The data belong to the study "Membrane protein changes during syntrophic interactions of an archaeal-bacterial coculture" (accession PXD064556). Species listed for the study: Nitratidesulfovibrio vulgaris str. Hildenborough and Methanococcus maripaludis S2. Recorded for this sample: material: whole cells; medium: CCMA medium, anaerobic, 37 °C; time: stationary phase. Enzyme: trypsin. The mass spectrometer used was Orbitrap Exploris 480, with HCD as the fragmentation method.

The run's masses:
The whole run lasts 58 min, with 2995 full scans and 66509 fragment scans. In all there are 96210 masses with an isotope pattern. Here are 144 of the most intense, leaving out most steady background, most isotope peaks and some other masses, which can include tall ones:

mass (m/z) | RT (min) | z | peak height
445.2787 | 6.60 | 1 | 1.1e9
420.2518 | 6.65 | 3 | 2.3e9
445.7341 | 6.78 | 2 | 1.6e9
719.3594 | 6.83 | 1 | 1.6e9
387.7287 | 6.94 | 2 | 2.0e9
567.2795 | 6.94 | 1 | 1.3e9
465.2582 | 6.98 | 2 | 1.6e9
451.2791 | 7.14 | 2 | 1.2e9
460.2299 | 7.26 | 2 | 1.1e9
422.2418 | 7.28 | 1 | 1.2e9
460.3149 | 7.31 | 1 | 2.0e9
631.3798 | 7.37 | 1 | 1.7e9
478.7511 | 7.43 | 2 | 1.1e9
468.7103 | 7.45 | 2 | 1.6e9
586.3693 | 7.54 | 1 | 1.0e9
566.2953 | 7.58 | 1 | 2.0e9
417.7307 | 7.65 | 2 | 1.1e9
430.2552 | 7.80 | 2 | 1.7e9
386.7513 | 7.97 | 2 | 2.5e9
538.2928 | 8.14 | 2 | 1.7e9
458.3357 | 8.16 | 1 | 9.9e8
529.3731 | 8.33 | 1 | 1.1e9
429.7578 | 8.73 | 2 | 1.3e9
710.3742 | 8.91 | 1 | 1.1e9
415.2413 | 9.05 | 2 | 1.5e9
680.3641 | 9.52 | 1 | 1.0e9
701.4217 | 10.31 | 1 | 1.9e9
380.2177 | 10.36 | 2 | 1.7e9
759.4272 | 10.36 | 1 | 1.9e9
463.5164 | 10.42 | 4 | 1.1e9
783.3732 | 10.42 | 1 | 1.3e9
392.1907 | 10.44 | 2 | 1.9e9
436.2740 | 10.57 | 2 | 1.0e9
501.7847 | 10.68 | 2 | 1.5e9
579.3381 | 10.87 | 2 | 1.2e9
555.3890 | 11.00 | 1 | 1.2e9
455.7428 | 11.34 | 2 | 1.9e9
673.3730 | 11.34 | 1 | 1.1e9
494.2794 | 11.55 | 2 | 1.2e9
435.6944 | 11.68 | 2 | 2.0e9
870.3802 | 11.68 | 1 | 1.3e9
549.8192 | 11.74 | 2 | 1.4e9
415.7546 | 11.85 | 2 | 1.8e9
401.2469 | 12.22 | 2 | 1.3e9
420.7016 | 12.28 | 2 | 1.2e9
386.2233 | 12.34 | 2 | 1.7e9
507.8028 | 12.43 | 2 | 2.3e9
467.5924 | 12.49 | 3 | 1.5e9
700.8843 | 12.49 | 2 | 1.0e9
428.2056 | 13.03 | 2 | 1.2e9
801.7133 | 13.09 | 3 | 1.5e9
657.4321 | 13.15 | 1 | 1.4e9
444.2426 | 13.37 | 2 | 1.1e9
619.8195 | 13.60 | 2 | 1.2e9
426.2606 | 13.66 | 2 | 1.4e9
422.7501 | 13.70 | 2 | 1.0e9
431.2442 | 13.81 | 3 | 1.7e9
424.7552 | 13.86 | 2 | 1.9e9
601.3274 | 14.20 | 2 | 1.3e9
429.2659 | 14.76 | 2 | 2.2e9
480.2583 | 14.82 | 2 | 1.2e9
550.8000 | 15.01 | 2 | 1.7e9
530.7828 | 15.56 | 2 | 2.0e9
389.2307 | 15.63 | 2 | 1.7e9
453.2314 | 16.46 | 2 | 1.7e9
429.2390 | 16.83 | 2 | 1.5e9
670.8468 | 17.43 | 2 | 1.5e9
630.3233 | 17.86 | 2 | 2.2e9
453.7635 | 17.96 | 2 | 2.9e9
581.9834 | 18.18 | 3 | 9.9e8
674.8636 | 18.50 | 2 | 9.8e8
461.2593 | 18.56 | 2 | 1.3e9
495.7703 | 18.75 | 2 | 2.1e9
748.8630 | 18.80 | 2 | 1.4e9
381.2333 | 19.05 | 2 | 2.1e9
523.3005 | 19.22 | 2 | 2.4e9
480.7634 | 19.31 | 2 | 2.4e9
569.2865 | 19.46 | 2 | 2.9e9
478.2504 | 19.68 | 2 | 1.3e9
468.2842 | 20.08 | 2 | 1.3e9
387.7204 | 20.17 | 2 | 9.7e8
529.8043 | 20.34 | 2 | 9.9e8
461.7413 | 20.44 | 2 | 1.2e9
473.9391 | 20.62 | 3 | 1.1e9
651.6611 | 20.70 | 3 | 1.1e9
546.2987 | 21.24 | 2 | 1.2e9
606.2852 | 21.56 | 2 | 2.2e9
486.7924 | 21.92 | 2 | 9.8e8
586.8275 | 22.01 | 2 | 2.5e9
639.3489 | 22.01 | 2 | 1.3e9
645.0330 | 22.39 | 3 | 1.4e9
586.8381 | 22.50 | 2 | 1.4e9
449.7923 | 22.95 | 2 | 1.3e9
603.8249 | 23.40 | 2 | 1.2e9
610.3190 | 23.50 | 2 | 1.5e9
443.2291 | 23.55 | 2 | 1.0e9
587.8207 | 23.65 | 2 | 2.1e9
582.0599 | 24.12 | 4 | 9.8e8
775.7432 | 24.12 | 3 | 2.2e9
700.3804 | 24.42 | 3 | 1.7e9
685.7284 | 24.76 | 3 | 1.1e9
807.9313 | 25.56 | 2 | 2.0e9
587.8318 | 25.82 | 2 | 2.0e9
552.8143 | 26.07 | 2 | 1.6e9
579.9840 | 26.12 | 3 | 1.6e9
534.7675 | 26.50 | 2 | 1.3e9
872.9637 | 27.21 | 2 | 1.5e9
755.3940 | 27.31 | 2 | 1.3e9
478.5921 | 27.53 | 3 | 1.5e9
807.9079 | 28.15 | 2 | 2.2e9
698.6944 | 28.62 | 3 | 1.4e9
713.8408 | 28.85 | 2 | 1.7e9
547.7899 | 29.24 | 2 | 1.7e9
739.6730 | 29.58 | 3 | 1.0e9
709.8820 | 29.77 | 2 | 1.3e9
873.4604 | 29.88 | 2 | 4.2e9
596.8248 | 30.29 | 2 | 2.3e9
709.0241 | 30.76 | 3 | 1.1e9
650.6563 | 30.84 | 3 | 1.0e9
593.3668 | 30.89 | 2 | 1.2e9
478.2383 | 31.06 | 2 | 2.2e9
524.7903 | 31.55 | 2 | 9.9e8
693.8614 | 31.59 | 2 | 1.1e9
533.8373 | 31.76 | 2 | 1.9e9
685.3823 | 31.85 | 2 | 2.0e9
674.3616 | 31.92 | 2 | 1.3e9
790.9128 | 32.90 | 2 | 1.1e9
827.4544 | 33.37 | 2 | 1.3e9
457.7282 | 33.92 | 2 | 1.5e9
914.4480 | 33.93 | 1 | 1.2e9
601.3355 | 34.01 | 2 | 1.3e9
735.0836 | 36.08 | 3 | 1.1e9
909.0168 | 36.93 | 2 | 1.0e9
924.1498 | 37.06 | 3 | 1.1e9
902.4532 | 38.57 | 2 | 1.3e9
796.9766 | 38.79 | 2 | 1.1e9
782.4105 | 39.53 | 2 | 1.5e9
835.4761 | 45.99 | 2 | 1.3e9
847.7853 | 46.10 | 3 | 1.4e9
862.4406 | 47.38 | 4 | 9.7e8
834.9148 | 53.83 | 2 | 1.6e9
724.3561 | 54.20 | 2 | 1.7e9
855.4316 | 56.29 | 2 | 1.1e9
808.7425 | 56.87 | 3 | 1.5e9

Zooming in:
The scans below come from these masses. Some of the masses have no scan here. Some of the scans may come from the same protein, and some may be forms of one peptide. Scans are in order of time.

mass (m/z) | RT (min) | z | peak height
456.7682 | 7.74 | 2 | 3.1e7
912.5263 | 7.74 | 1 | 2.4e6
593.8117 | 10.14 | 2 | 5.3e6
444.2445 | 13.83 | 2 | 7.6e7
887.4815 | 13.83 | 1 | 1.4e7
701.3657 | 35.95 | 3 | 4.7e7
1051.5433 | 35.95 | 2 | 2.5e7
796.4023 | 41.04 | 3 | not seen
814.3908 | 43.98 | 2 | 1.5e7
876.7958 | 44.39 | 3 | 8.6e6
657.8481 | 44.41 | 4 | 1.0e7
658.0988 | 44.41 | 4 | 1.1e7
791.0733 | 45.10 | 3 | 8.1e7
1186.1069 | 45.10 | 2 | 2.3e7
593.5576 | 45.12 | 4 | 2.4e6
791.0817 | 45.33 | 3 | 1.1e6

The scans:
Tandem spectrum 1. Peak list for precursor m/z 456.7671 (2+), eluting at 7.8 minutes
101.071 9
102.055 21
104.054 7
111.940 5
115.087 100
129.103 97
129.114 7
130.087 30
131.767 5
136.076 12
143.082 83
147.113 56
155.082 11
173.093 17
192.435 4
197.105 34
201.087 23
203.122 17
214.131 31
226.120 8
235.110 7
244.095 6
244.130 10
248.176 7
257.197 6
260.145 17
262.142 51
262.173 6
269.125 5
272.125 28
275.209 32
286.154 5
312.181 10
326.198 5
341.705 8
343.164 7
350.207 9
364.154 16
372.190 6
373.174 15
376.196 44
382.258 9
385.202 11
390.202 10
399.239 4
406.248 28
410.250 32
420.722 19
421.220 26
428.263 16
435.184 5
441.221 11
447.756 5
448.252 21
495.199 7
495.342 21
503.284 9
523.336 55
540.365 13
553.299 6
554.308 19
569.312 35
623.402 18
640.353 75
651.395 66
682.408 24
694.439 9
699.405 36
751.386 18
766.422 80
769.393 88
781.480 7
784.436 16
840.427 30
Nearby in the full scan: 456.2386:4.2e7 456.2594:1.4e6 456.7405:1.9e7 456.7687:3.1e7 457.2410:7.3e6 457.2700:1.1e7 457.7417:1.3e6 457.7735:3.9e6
Peptide matches: {"GRPVLQDK": "confident, 99%"}
Fragment matches:
| m/z | ion |
|---|---|
| 129.103 | y1-H2O |
| 766.422 | b7 |
| 651.395 | b6 |
| 147.113 | y1 |
| 523.336 | b5 |
| 262.142 | y2 |
| 699.405 | y6 |
| 197.105 | b2-NH3 |
| 410.250 | b4 |
| 214.131 | b2 |
| 130.087 | y1-NH3 |
| 448.252 | p-NH3^2 |
| 495.342 | a5 |
| 623.402 | a6 |
| 428.263 | y7^2 |
| 373.174 | y3-NH3 |
| 244.130 | y2-H2O |
| 390.202 | y3 |
| 101.071 | immonium Q |
| 503.284 | y4 |
| 350.207 | y6^2 |
| 382.258 | a4 |
| 129.114 | immonium R |
| 372.190 | y3-H2O |
| 262.173 | b5^2 |
| 553.299 | PVLQD internal |
| 326.198 | b6^2 |
Probably mixed in: AAEAYMKK/2 at m/z 456.24, with b2 143.082, b3 272.125, y2 275.209, b4 343.164, y3 406.248, y4 569.312, y5 640.353, y6 769.393, y7 840.427

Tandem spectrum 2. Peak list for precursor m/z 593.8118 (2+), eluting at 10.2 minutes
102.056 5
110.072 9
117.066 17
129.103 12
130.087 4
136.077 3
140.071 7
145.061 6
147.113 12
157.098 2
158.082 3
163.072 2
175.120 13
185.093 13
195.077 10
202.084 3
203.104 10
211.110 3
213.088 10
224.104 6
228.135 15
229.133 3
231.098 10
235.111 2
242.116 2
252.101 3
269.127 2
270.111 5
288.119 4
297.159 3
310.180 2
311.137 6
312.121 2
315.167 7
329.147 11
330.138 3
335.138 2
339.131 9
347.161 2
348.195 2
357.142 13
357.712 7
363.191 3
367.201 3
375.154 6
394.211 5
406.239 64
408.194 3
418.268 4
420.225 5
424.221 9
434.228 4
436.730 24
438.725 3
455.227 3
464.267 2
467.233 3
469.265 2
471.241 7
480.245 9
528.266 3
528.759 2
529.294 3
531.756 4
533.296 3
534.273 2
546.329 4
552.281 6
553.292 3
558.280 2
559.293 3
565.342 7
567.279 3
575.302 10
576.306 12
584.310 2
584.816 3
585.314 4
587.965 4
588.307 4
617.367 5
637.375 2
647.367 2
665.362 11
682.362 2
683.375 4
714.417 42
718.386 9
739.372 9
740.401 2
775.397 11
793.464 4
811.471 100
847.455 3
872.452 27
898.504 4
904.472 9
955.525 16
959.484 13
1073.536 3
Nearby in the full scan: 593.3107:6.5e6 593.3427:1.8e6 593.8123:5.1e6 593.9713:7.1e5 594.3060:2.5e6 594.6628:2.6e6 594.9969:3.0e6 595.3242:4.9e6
Peptide matches: {"INSPGGGAVASEK": "confident, 99%"}
Fragment matches:
| m/z | ion |
|---|---|
| 872.452 | y10 |
| 436.730 | y10^2 |
| 228.135 | b2 |
| 959.484 | y11 |
| 147.113 | y1 |
| 129.103 | y1-H2O |
| 775.397 | y9 |
| 480.245 | y11^2 |
| 718.386 | y8 |
| 315.167 | b3 |
| 471.241 | y11-H2O^2 |
| 224.104 | SPG-H2O internal |
| 394.211 | b4-H2O |
| 102.056 | immonium E |
| 130.087 | y1-NH3 |
| 434.228 | y4 |
| 297.159 | b3-H2O |
| 533.296 | y5 |
| 1073.536 | y12 |
| 363.191 | y3 |
| 211.110 | b2-NH3 |
| 528.266 | y12-H2O^2 |
| 528.759 | y12-NH3^2 |
| 269.127 | PGGG internal |
| 242.116 | SPG internal |
Probably mixed in: ETGSPPAQSAIK/2 at m/z 593.31, with b2 231.098, b3 288.119, b4 375.154, y4 418.268, y5 546.329, y6 617.367, y7 714.417, y8 811.471, y9 898.504, y10 955.525

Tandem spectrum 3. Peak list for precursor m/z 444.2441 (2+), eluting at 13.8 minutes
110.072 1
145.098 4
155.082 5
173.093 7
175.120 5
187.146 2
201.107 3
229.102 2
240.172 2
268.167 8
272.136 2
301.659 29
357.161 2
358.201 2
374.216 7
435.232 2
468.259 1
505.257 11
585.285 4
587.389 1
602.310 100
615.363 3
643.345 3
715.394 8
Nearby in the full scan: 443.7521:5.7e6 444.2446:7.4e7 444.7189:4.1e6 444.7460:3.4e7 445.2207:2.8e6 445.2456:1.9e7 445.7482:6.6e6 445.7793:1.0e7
Peptide matches: {"ATIPMQAR": "confident, 99%"}
Fragment matches:
| m/z | ion |
|---|---|
| 602.310 | y5 |
| 301.659 | y5^2 |
| 505.257 | y4 |
| 715.394 | y6 |
| 268.167 | b3-H2O |
| 374.216 | y3 |
| 173.093 | b2 |
| 155.082 | b2-H2O |
| 175.120 | y1 |
| 145.098 | a2 |
| 585.285 | y5-NH3 |
| 201.107 | PM-CO internal |
| 358.201 | y6^2 |
| 357.161 | PMQ internal |
| 229.102 | PM internal |

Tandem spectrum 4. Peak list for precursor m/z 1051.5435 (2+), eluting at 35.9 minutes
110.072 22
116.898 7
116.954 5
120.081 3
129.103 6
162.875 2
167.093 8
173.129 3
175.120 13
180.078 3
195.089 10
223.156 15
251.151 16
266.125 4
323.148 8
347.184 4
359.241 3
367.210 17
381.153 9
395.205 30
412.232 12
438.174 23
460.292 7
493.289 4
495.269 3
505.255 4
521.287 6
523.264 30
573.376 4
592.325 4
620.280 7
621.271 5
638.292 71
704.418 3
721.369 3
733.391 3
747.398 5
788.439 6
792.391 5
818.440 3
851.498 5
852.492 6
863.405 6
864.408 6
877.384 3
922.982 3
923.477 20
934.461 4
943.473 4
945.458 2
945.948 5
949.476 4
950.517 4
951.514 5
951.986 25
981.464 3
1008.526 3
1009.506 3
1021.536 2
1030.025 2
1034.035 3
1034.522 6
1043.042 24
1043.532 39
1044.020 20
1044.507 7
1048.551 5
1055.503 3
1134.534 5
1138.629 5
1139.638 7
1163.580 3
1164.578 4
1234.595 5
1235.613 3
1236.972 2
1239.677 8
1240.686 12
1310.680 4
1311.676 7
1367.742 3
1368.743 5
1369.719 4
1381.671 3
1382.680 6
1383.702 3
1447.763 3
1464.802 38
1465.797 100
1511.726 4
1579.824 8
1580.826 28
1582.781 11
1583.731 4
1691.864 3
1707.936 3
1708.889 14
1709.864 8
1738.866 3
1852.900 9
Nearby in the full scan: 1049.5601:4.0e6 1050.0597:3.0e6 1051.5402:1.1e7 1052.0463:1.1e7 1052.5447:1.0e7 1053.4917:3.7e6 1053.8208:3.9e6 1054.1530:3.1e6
Peptide matches: {"SIGHQDPGATSTVFMLTALR": "confident, 99%"}
Fragment matches:
| m/z | ion |
|---|---|
| 638.292 | b6 |
| 1464.802 | y14 |
| 395.205 | b4 |
| 523.264 | b5 |
| 1043.042 | p-NH3^2 |
| 438.174 | GHQD internal |
| 110.072 | immonium H |
| 367.210 | a4 |
| 175.120 | y1 |
| 381.153 | HQD internal |
| 1579.824 | y15 |
| 323.148 | GHQ internal |
| 1239.677 | y11 |
| 620.280 | b6-H2O |
| 460.292 | y4 |
| 864.408 | b9 M+1 |
| 863.405 | b9 |
| 1134.534 | b12-H2O |
| 621.271 | b6-NH3 |
| 1138.629 | y10 |
| 573.376 | y5 |
| 505.255 | b5-H2O |
| 173.129 | a2 |
| 359.241 | y3 |
| 704.418 | y6 |
| 495.269 | a5 |
| 120.081 | immonium F |
| 1367.742 | y13 |
| 1447.763 | y14-NH3 |
| 922.982 | y17^2 |

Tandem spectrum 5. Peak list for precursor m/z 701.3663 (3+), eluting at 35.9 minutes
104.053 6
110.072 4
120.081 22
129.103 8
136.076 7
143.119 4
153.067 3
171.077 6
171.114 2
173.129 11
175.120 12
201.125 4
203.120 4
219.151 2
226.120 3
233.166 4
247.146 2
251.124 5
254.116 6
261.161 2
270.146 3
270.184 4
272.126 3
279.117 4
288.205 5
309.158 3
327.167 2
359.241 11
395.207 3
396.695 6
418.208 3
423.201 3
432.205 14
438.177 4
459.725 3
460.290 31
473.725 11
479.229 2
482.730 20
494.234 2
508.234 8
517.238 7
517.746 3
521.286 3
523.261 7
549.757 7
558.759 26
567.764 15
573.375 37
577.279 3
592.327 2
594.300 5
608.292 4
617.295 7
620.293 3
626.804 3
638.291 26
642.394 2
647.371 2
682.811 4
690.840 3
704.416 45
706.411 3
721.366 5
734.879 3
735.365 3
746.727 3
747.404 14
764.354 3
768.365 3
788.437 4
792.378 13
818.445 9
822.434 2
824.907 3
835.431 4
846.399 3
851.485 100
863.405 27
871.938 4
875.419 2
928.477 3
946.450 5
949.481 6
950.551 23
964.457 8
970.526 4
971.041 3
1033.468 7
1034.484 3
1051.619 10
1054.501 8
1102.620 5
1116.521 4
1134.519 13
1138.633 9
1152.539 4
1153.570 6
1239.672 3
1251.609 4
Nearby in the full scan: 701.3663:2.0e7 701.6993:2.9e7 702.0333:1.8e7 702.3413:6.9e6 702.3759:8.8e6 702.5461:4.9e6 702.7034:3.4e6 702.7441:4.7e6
Same neutral mass as scan 4, in a different charge state and at about the same time. The peaks in common include that scan's b9, y1, y3, y4, y5, y6, y10 and y11.
Peptide matches: {"SIGHQDPGATSTVFMLTALR": "confident, 99%"}
Fragment matches:
| m/z | ion |
|---|---|
| 851.485 | y7 |
| 704.416 | y6 |
| 573.375 | y5 |
| 460.290 | y4 |
| 863.405 | b9 |
| 638.291 | b6 |
| 950.551 | y8 |
| 120.081 | immonium F |
| 482.730 | b10^2 |
| 567.764 | b12-H2O^2 |
| 432.205 | b9^2 |
| 792.378 | b8 |
| 1134.519 | b12-H2O |
| 175.120 | y1 |
| 173.129 | a2 |
| 473.725 | b10-H2O^2 |
| 359.241 | y3 |
| 1138.633 | y10 |
| 964.457 | b10 |
| 617.295 | b13-H2O^2 |
| 1033.468 | b11-H2O |
| 523.261 | b5 |
| 517.238 | b11-H2O^2 |
| 104.053 | immonium M |
| 251.124 | FM-CO internal |
| 288.205 | y2 |
| 946.450 | b10-H2O |
| 1251.609 | b13 |
| 1152.539 | b12 |
| 438.177 | GHQD internal |
| 143.119 | IG-CO internal |
| 110.072 | immonium H |
| 201.125 | b2 |
| 279.117 | FM internal |
| 395.207 | b4 |
| 690.840 | b14-H2O^2 |
| 423.201 | b9-H2O^2 |
| 1239.672 | y11 |
| 226.120 | PGA internal |
| 247.146 | VF internal |
| 327.167 | PGAT internal |
| 219.151 | VF-CO internal |
| 171.114 | IG internal |

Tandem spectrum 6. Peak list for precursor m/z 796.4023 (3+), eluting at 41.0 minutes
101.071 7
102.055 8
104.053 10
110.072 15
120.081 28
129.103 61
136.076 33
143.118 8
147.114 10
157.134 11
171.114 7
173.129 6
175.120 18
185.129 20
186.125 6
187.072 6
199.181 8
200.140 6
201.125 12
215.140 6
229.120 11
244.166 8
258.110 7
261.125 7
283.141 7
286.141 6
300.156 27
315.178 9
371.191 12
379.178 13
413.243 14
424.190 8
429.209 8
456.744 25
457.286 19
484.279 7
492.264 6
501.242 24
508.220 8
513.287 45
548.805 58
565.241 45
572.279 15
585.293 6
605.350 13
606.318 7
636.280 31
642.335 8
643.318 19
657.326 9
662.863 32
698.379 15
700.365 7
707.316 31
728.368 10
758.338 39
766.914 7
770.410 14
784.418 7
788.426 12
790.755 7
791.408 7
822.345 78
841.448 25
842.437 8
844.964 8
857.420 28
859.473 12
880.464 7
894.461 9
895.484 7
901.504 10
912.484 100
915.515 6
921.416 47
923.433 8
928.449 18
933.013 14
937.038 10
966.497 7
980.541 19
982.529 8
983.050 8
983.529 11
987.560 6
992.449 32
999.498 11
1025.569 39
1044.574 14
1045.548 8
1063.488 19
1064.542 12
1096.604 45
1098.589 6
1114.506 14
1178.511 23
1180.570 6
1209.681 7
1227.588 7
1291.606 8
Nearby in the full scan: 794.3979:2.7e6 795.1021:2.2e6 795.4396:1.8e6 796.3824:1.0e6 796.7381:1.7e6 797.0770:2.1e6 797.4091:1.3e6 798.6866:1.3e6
Peptide matches: {"AALGKGDDLALALDAAVDAAGEGM(ox)R": "confident, 99%"}
Fragment matches:
| m/z | ion |
|---|---|
| 912.484 | b10 |
| 822.345 | y8 |
| 548.805 | b12^2 |
| 921.416 | y9 |
| 1096.604 | b12 |
| 565.241 | y5 |
| 513.287 | b11^2 |
| 1025.569 | b11 |
| 992.449 | y10 |
| 662.863 | b14^2 |
| 636.280 | y6 |
| 707.316 | y7 |
| 857.420 | y9-CH4SO |
| 300.156 | DLA internal |
| 841.448 | b9 |
| 456.744 | b10^2 |
| 501.242 | y5-CH4SO |
| 1178.511 | y12 |
| 185.129 | AL internal |
| 643.318 | y7-CH4SO |
| 1063.488 | y11 |
| 928.449 | y10-CH4SO |
| 175.120 | y1 |
| 572.279 | y6-CH4SO |
| 698.379 | b15^2 |
| 413.243 | DLAL internal |
| 379.178 | y3 |
| 605.350 | b13^2 |
| 371.191 | ALDA internal |
| 201.125 | DL-CO internal |
| 157.134 | AL-CO internal |
| 229.120 | DL internal |
| 728.368 | b8 |
| 104.053 | immonium M |
| 894.461 | b10-H2O |
| 315.178 | y3-CH4SO |
| 143.118 | LG-CO internal |
| 508.220 | y4 |
| 102.055 | immonium E |
| 1291.606 | y13 |
| 1209.681 | b13 |
| 700.365 | a8 |
| 171.114 | LG internal |
| 258.110 | DAA internal |
| 187.072 | DA internal |
| 186.125 | GK internal |
| 286.141 | AVD internal |

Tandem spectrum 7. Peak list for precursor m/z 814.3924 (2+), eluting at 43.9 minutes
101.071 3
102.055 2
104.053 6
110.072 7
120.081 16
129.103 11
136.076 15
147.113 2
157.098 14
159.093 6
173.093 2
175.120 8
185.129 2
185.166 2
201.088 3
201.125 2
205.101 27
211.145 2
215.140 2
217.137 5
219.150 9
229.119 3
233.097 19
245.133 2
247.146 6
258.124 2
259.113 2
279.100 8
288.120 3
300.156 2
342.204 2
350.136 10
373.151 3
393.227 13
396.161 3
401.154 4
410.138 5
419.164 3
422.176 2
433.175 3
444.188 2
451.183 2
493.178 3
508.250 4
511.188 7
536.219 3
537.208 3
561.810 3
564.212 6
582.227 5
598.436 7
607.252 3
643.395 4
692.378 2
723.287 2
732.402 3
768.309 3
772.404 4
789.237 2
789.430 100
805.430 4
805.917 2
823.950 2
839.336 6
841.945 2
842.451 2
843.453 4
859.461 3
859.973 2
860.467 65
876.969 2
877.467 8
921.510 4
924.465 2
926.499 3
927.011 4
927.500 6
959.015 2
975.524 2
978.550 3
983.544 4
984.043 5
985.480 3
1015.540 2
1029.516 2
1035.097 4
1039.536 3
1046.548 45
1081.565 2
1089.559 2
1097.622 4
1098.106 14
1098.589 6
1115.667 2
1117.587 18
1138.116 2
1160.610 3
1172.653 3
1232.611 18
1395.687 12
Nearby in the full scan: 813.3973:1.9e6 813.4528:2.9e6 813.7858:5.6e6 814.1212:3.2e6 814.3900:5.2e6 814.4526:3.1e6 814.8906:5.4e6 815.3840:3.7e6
Peptide matches: {"TMYDAWAPALDAFR": "confident, 99%"}
Fragment matches:
| m/z | ion |
|---|---|
| 789.430 | y7 |
| 860.467 | y8 |
| 1046.548 | y9 |
| 205.101 | a2 |
| 233.097 | b2 |
| 1232.611 | y11 |
| 1117.587 | y10 |
| 120.081 | immonium F |
| 136.076 | immonium Y |
| 393.227 | y3 |
| 1395.687 | y12 |
| 350.136 | YDA internal |
| 175.120 | y1 |
| 279.100 | YD internal |
| 511.188 | b4 |
| 839.336 | b7 |
| 159.093 | immonium W |
| 104.053 | immonium M |
| 564.212 | b5-H2O |
| 582.227 | b5 |
| 410.138 | MYD internal |
| 508.250 | y4 |
| 772.404 | y7-NH3 |
| 536.219 | YDAW internal |
| 768.309 | b6 |
| 229.119 | LD internal |
| 493.178 | b4-H2O |
| 396.161 | b3 |
| 373.151 | DAW internal |
| 444.188 | DAWA internal |
| 185.129 | AL internal |
| 300.156 | ALD internal |
| 842.451 | y8-H2O |
| 258.124 | AW internal |
| 692.378 | y6 |
| 1029.516 | y9-NH3 |
| 201.125 | LD-CO internal |

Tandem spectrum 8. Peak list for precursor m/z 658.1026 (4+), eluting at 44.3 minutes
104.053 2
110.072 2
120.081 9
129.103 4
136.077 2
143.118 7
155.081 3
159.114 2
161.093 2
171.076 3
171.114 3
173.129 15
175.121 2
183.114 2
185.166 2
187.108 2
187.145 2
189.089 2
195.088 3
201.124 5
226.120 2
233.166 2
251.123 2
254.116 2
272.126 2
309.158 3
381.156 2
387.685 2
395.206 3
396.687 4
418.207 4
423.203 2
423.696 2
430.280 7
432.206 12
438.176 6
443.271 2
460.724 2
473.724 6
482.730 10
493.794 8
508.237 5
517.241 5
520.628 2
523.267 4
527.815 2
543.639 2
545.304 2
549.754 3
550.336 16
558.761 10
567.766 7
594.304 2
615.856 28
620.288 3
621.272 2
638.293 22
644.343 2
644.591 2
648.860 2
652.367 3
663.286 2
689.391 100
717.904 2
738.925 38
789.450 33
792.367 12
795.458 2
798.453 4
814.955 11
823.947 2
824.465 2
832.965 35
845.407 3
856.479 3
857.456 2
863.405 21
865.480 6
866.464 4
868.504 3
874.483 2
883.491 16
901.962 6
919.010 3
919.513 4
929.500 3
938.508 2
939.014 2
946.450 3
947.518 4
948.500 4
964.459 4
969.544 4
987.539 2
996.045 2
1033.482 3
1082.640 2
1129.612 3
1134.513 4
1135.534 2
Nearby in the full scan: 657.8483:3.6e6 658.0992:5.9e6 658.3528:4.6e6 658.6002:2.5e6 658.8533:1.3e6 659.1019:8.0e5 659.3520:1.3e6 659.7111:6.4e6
Peptide matches: {"SIGHQDPGATSTVFMLTALRDVVRG as its M+1 isotope": "confident, 99%"}
Fragment matches:
| m/z | ion |
|---|---|
| 689.391 | y12^2 |
| 738.925 | y13^2 |
| 832.965 | y15^2 |
| 789.450 | y14^2 |
| 615.856 | y11^2 |
| 638.293 | b6 |
| 863.405 | b9 |
| 550.336 | y10^2 |
| 883.491 | y16^2 |
| 173.129 | a2 |
| 432.206 | b9^2 |
| 792.367 | b8 |
| 482.730 | b10^2 |
| 120.081 | immonium F |
| 493.794 | y9^2 |
| 430.280 | y4 |
| 567.766 | b12-H2O^2 |
| 143.118 | IG-CO internal |
| 438.176 | GHQD internal |
| 473.724 | b10-H2O^2 |
| 201.124 | b2 |
| 517.241 | b11-H2O^2 |
| 396.687 | b8^2 |
| 947.518 | y18^2 |
| 964.459 | b10 |
| 523.267 | b5 |
| 919.513 | y17^2 M+1 |
| 969.544 | y9-NH3 |
| 171.114 | IG internal |
| 171.076 | TS-H2O internal |
| 946.450 | b10-H2O |
| 155.081 | PG internal |
| 395.206 | b4 |
| 919.010 | y17^2 |
| 620.288 | b6-H2O |
| 1033.482 | b11-H2O |
| 868.504 | y8-NH3 |
| 195.088 | GH internal |
| 110.072 | immonium H |
| 423.203 | b9-H2O^2 |
| 443.271 | y8^2 |
| 226.120 | PGA internal |
| 996.045 | y19^2 |
| 1082.640 | y10-NH3 |
| 423.696 | b9-NH3^2 |
| 104.053 | immonium M |
| 939.014 | y18-NH3^2 |
| 161.093 | TS-CO internal |
| 545.304 | y5 |
| 189.089 | TS internal |
| 987.539 | y19-NH3^2 |
| 874.483 | y16-H2O^2 |
| 621.272 | b6-NH3 |
| 387.685 | b8-H2O^2 |
| 381.156 | HQD internal |
| 938.508 | y18-H2O^2 |
| 183.114 | b2-H2O |

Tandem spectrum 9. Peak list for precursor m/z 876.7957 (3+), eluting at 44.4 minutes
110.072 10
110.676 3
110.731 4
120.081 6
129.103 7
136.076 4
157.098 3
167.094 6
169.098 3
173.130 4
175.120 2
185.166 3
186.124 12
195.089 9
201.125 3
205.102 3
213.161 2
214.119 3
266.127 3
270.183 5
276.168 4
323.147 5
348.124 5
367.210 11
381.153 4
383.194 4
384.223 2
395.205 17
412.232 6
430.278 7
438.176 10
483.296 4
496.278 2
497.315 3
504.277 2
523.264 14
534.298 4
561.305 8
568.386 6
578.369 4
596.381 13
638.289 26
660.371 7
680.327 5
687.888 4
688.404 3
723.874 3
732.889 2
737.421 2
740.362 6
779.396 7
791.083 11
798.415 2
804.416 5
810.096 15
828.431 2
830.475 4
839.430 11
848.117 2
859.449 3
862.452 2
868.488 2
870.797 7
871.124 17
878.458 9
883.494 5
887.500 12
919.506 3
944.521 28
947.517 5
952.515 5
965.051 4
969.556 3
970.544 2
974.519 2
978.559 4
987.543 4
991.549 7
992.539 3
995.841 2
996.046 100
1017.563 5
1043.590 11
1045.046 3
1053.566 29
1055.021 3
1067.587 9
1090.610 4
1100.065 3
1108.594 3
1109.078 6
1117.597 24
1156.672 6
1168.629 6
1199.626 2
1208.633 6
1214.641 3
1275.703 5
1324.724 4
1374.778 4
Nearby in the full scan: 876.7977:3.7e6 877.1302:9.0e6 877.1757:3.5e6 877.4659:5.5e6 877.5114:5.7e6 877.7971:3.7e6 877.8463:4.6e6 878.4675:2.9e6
Against scan 5, this peptide measures about 526.29 Da heavier. Recurring here: that scan's b2, b4, b5 and b6.
Peptide matches: {"SIGHQDPGATSTVFMLTALRDVVRG": "fairly confident, 90%"}
Fragment matches:
| m/z | ion |
|---|---|
| 996.046 | y19^2 |
| 1053.566 | y20^2 |
| 638.289 | b6 |
| 1117.597 | y21^2 |
| 871.124 | p-NH3^3 |
| 395.205 | b4 |
| 523.264 | b5 |
| 791.083 | y22^3 |
| 367.210 | a4 |
| 438.176 | GHQD internal |
| 110.072 | immonium H |
| 195.089 | GH internal |
| 870.797 | p-H2O^3 |
| 430.278 | y4 |
| 1109.078 | y21-NH3^2 |
| 120.081 | immonium F |
| 167.094 | GH-CO internal |
| 883.494 | y16^2 |
| 323.147 | GHQ internal |
| 947.517 | y18^2 |
| 987.543 | y19-NH3^2 |
| 173.130 | a2 |
| 381.153 | HQD internal |
| 1214.641 | y23^2 |
| 266.127 | HQ internal |
| 1100.065 | b21^2 |
| 1108.594 | y21-H2O^2 |
| 969.556 | y9-NH3 |
| 1045.046 | y20-NH3^2 |
| 201.125 | b2 |
| 868.488 | y8-NH3 |
Probably mixed in: GVLLGGVPGVEPAEVVIVGGGIVGTNAAK/3 at m/z 877.18, with b2 157.098, b3 270.183, b6 497.315, y5 504.277, y6 561.305, b7 596.381, y7 660.371, y9 830.475, y10 887.500, y11 944.521, y12 1043.590, y13 1156.672, b14 1275.703, b15 1374.778

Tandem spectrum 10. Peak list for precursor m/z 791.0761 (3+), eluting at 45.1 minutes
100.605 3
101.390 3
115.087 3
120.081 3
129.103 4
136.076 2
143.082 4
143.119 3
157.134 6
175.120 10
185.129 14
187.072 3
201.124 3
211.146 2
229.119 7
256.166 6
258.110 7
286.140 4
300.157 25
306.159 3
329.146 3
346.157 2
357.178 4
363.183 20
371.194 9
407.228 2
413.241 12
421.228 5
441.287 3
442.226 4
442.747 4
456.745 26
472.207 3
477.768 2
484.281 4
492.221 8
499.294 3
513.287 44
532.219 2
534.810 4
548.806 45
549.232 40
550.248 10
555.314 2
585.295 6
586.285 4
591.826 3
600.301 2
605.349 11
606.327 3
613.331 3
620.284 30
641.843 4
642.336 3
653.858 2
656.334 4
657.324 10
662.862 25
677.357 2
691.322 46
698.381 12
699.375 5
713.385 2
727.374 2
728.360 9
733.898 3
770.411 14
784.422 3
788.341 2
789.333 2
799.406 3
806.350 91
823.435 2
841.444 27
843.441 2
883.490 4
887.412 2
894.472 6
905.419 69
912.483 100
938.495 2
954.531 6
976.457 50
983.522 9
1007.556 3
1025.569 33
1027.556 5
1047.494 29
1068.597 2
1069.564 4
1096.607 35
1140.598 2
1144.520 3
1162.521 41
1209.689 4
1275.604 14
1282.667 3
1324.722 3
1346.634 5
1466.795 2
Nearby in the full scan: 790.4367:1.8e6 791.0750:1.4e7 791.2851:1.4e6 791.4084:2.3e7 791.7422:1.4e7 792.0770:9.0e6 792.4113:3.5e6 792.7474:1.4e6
Against scan 6, the neutral mass is about 15.98 Da lighter. Shared peaks include scan 6's b11^2, b12, b12^2, b13, b13^2, b14^2, b15^2 and y1. Moved by the same mass: scan 6's y7 to 691.322, y8 to 806.350, y9 to 905.419, y10 to 976.457, y11 to 1047.494.
Peptide matches: {"AALGKGDDLALALDAAVDAAGEGMR": "confident, 99%"}
Fragment matches:
| m/z | ion |
|---|---|
| 912.483 | b10 |
| 806.350 | y8 |
| 905.419 | y9 |
| 976.457 | y10 |
| 691.322 | y7 |
| 548.806 | b12^2 |
| 513.287 | b11^2 |
| 1162.521 | y12 |
| 1096.607 | b12 |
| 1025.569 | b11 |
| 620.284 | y6 |
| 1047.494 | y11 |
| 841.444 | b9 |
| 456.745 | b10^2 |
| 300.157 | DLA internal |
| 662.862 | b14^2 |
| 363.183 | y3 |
| 185.129 | AL internal |
| 1275.604 | y13 |
| 413.241 | DLAL internal |
| 698.381 | b15^2 |
| 605.349 | b13^2 |
| 175.120 | y1 |
| 371.194 | ALDA internal |
| 728.360 | b8 |
| 492.221 | y4 |
| 258.110 | DAA internal |
| 229.119 | DL internal |
| 157.134 | AL-CO internal |
| 894.472 | b10-H2O |
| 256.166 | b3 |
| 1346.634 | y14 |
| 421.228 | b9^2 |
| 286.140 | AVD internal |
| 357.178 | DAAV internal |
| 143.082 | b2 |
| 1209.689 | b13 |
| 306.159 | y2 |
| 1324.722 | b14 |
| 441.287 | b5 |
| 733.898 | b16^2 |
| 115.087 | a2 |
| 1007.556 | b11-H2O |
| 187.072 | DA internal |
| 1144.520 | y12-H2O |
| 613.331 | b7 |
| 201.124 | DL-CO internal |
| 329.146 | AAGE internal |
| 823.435 | b9-H2O |
| 1466.795 | b16 |
| 887.412 | y9-H2O |
| 532.219 | y5-NH3 |
| 788.341 | y8-H2O |
| 653.858 | b14-H2O^2 |

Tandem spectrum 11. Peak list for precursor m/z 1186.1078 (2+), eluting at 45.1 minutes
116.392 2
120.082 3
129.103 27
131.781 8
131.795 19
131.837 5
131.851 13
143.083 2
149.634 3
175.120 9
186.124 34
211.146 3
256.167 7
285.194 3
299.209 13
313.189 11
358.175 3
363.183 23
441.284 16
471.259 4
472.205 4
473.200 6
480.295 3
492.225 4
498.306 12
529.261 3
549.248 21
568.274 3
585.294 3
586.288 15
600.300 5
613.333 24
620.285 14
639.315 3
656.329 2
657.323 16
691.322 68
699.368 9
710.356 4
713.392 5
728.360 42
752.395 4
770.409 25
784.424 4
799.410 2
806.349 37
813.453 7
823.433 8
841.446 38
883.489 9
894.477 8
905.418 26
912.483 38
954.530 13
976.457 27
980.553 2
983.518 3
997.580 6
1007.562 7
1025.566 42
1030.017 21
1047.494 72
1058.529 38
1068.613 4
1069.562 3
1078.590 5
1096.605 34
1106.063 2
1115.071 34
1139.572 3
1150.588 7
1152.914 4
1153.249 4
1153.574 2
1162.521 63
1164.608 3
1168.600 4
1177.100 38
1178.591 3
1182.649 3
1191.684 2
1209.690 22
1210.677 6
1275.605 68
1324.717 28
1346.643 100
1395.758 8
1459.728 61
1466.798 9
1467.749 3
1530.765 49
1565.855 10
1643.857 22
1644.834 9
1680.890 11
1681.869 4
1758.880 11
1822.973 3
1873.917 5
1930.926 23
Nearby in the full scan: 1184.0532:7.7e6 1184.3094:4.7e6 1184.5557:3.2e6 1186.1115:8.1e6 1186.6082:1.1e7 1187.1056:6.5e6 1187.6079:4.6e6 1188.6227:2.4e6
The same neutral mass as scan 10, in a different charge state and at about the same time. Shared peaks include scan 10's y7, y8, y9, y10, y11, y12, y13 and y14.
Peptide matches: {"AALGKGDDLALALDAAVDAAGEGMR": "confident, 99%"}
Fragment matches:
| m/z | ion |
|---|---|
| 1346.643 | y14 |
| 1047.494 | y11 |
| 1275.605 | y13 |
| 691.322 | y7 |
| 1162.521 | y12 |
| 1459.728 | y15 |
| 1530.765 | y16 |
| 1025.566 | b11 |
| 728.360 | b8 |
| 841.446 | b9 |
| 1058.529 | y22^2 |
| 912.483 | b10 |
| 1177.100 | p-H2O^2 |
| 806.349 | y8 |
| 1115.071 | y23^2 |
| 186.124 | GK internal |
| 1096.605 | b12 |
| 1324.717 | b14 |
| 976.457 | y10 |
| 905.418 | y9 |
| 613.333 | b7 |
| 1930.926 | y20 |
| 363.183 | y3 |
| 1643.857 | y17 |
| 1209.690 | b13 |
| 549.248 | y5 |
| 1030.017 | y21^2 |
| 441.284 | b5 |
| 620.285 | y6 |
| 299.209 | LGK internal |
| 498.306 | b6 |
| 1680.890 | b18 |
| 1758.880 | y18 |
| 313.189 | b4 |
| 1565.855 | b17 |
| 175.120 | y1 |
| 1466.798 | b16 |
| 823.433 | b9-H2O |
| 1395.758 | b15 |
| 894.477 | b10-H2O |
| 813.453 | a9 |
| 1150.588 | y24^2 |
| 256.167 | b3 |
| 1007.562 | b11-H2O |
| 1873.917 | y19 |
| 1078.590 | b12-H2O |
| 710.356 | b8-H2O |
| 1068.613 | a12 |
| 492.225 | y4 |
| 480.295 | b6-H2O |
| 285.194 | a4 |
| 358.175 | GKGD internal |
| 1822.973 | b20 |
| 1191.684 | b13-H2O |
| 1106.063 | y23-H2O^2 |
| 143.083 | b2 |

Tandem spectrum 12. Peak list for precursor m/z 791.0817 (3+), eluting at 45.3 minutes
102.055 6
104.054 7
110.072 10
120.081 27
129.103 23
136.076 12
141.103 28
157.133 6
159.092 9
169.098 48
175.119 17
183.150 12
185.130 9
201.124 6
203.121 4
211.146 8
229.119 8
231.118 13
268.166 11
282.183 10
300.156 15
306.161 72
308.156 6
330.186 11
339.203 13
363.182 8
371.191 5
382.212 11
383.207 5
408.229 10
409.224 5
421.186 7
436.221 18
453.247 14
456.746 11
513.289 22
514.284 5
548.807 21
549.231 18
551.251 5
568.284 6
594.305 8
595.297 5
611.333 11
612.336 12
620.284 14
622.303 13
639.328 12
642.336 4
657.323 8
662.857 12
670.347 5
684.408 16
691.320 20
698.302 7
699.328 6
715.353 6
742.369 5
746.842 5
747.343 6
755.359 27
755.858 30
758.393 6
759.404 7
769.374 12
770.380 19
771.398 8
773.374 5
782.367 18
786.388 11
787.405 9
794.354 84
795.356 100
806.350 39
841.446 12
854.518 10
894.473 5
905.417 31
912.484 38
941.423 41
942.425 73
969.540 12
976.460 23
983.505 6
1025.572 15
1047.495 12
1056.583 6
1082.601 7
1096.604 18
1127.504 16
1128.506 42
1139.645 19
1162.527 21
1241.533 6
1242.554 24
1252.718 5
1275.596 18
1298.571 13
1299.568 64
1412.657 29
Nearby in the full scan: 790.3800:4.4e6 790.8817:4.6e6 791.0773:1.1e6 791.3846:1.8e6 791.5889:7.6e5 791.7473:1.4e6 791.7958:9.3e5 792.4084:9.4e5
Same precursor as scan 10 and at about the same time. The peaks in common include that scan's y6, y7, y8, y9, y10, y11, y12 and y13.
Peptide matches: {"AALGKGDDLALALDAAVDAAGEGMR": "fairly confident, 90%"}
Fragment matches:
| m/z | ion |
|---|---|
| 306.161 | y2 |
| 806.350 | y8 |
| 912.484 | b10 |
| 905.417 | y9 |
| 976.460 | y10 |
| 513.289 | b11^2 |
| 1162.527 | y12 |
| 548.807 | b12^2 |
| 691.320 | y7 |
| 1096.604 | b12 |
| 1275.596 | y13 |
| 175.119 | y1 |
| 1025.572 | b11 |
| 300.156 | DLA internal |
| 620.284 | y6 |
| 841.446 | b9 |
| 1047.495 | y11 |
| 662.857 | b14^2 |
| 456.746 | b10^2 |
| 363.182 | y3 |
| 104.054 | immonium M |
| 102.055 | immonium E |
| 894.473 | b10-H2O |
| 371.191 | ALDA internal |
Probably mixed in: APLGNWFPFEDMR/2 at m/z 790.37, with b2 169.098, b3 282.183, b4 339.203, y3 421.186, b5 453.247, b6 639.328, y6 794.354, y7 941.423, y8 1127.504, y10 1298.571

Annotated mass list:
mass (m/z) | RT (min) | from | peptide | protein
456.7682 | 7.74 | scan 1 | GRPVLQDK | DAK2 domain protein (Q72DE9)
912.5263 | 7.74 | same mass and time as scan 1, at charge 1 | GRPVLQDK | DAK2 domain protein (Q72DE9)
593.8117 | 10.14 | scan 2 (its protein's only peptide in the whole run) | INSPGGGAVASEK | Basic helix-loop-helix dimerization domain bHLH:Peptidase U7:Signal peptide peptidase, SppA 36 kDa type (Q6LYC2) (rests on one peptide)
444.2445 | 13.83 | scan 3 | ATIPMQAR | DAK2 domain protein (Q72DE9)
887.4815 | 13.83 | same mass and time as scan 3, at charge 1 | ATIPMQAR | DAK2 domain protein (Q72DE9)
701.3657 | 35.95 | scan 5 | SIGHQDPGATSTVFMLTALR | DAK2 domain protein (Q72DE9)
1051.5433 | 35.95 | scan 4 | SIGHQDPGATSTVFMLTALR | DAK2 domain protein (Q72DE9)
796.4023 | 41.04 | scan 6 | AALGKGDDLALALDAAVDAAGEGM(ox)R | DAK2 domain protein (Q72DE9)
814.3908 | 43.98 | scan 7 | TMYDAWAPALDAFR | DAK2 domain protein (Q72DE9)
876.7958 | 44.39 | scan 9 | SIGHQDPGATSTVFMLTALRDVVRG | DAK2 domain protein (Q72DE9)
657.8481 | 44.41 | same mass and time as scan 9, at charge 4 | SIGHQDPGATSTVFMLTALRDVVRG | DAK2 domain protein (Q72DE9)
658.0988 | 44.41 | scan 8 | SIGHQDPGATSTVFMLTALRDVVRG as its M+1 isotope | DAK2 domain protein (Q72DE9)
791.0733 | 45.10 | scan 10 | AALGKGDDLALALDAAVDAAGEGMR | DAK2 domain protein (Q72DE9)
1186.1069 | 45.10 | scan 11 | AALGKGDDLALALDAAVDAAGEGMR | DAK2 domain protein (Q72DE9)
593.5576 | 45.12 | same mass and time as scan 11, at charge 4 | AALGKGDDLALALDAAVDAAGEGMR | DAK2 domain protein (Q72DE9)
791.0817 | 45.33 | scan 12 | AALGKGDDLALALDAAVDAAGEGMR | DAK2 domain protein (Q72DE9)

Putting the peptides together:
- Scans 1, 3, 4, 5, 6, 7, 8, 9, 10, 11 and 12: 6 peptides of DAK2 domain protein (DVU_0980, Q72DE9, Nitratidesulfovibrio vulgaris). These scans cover residues 121-175 and 186-210 of its 210 residues.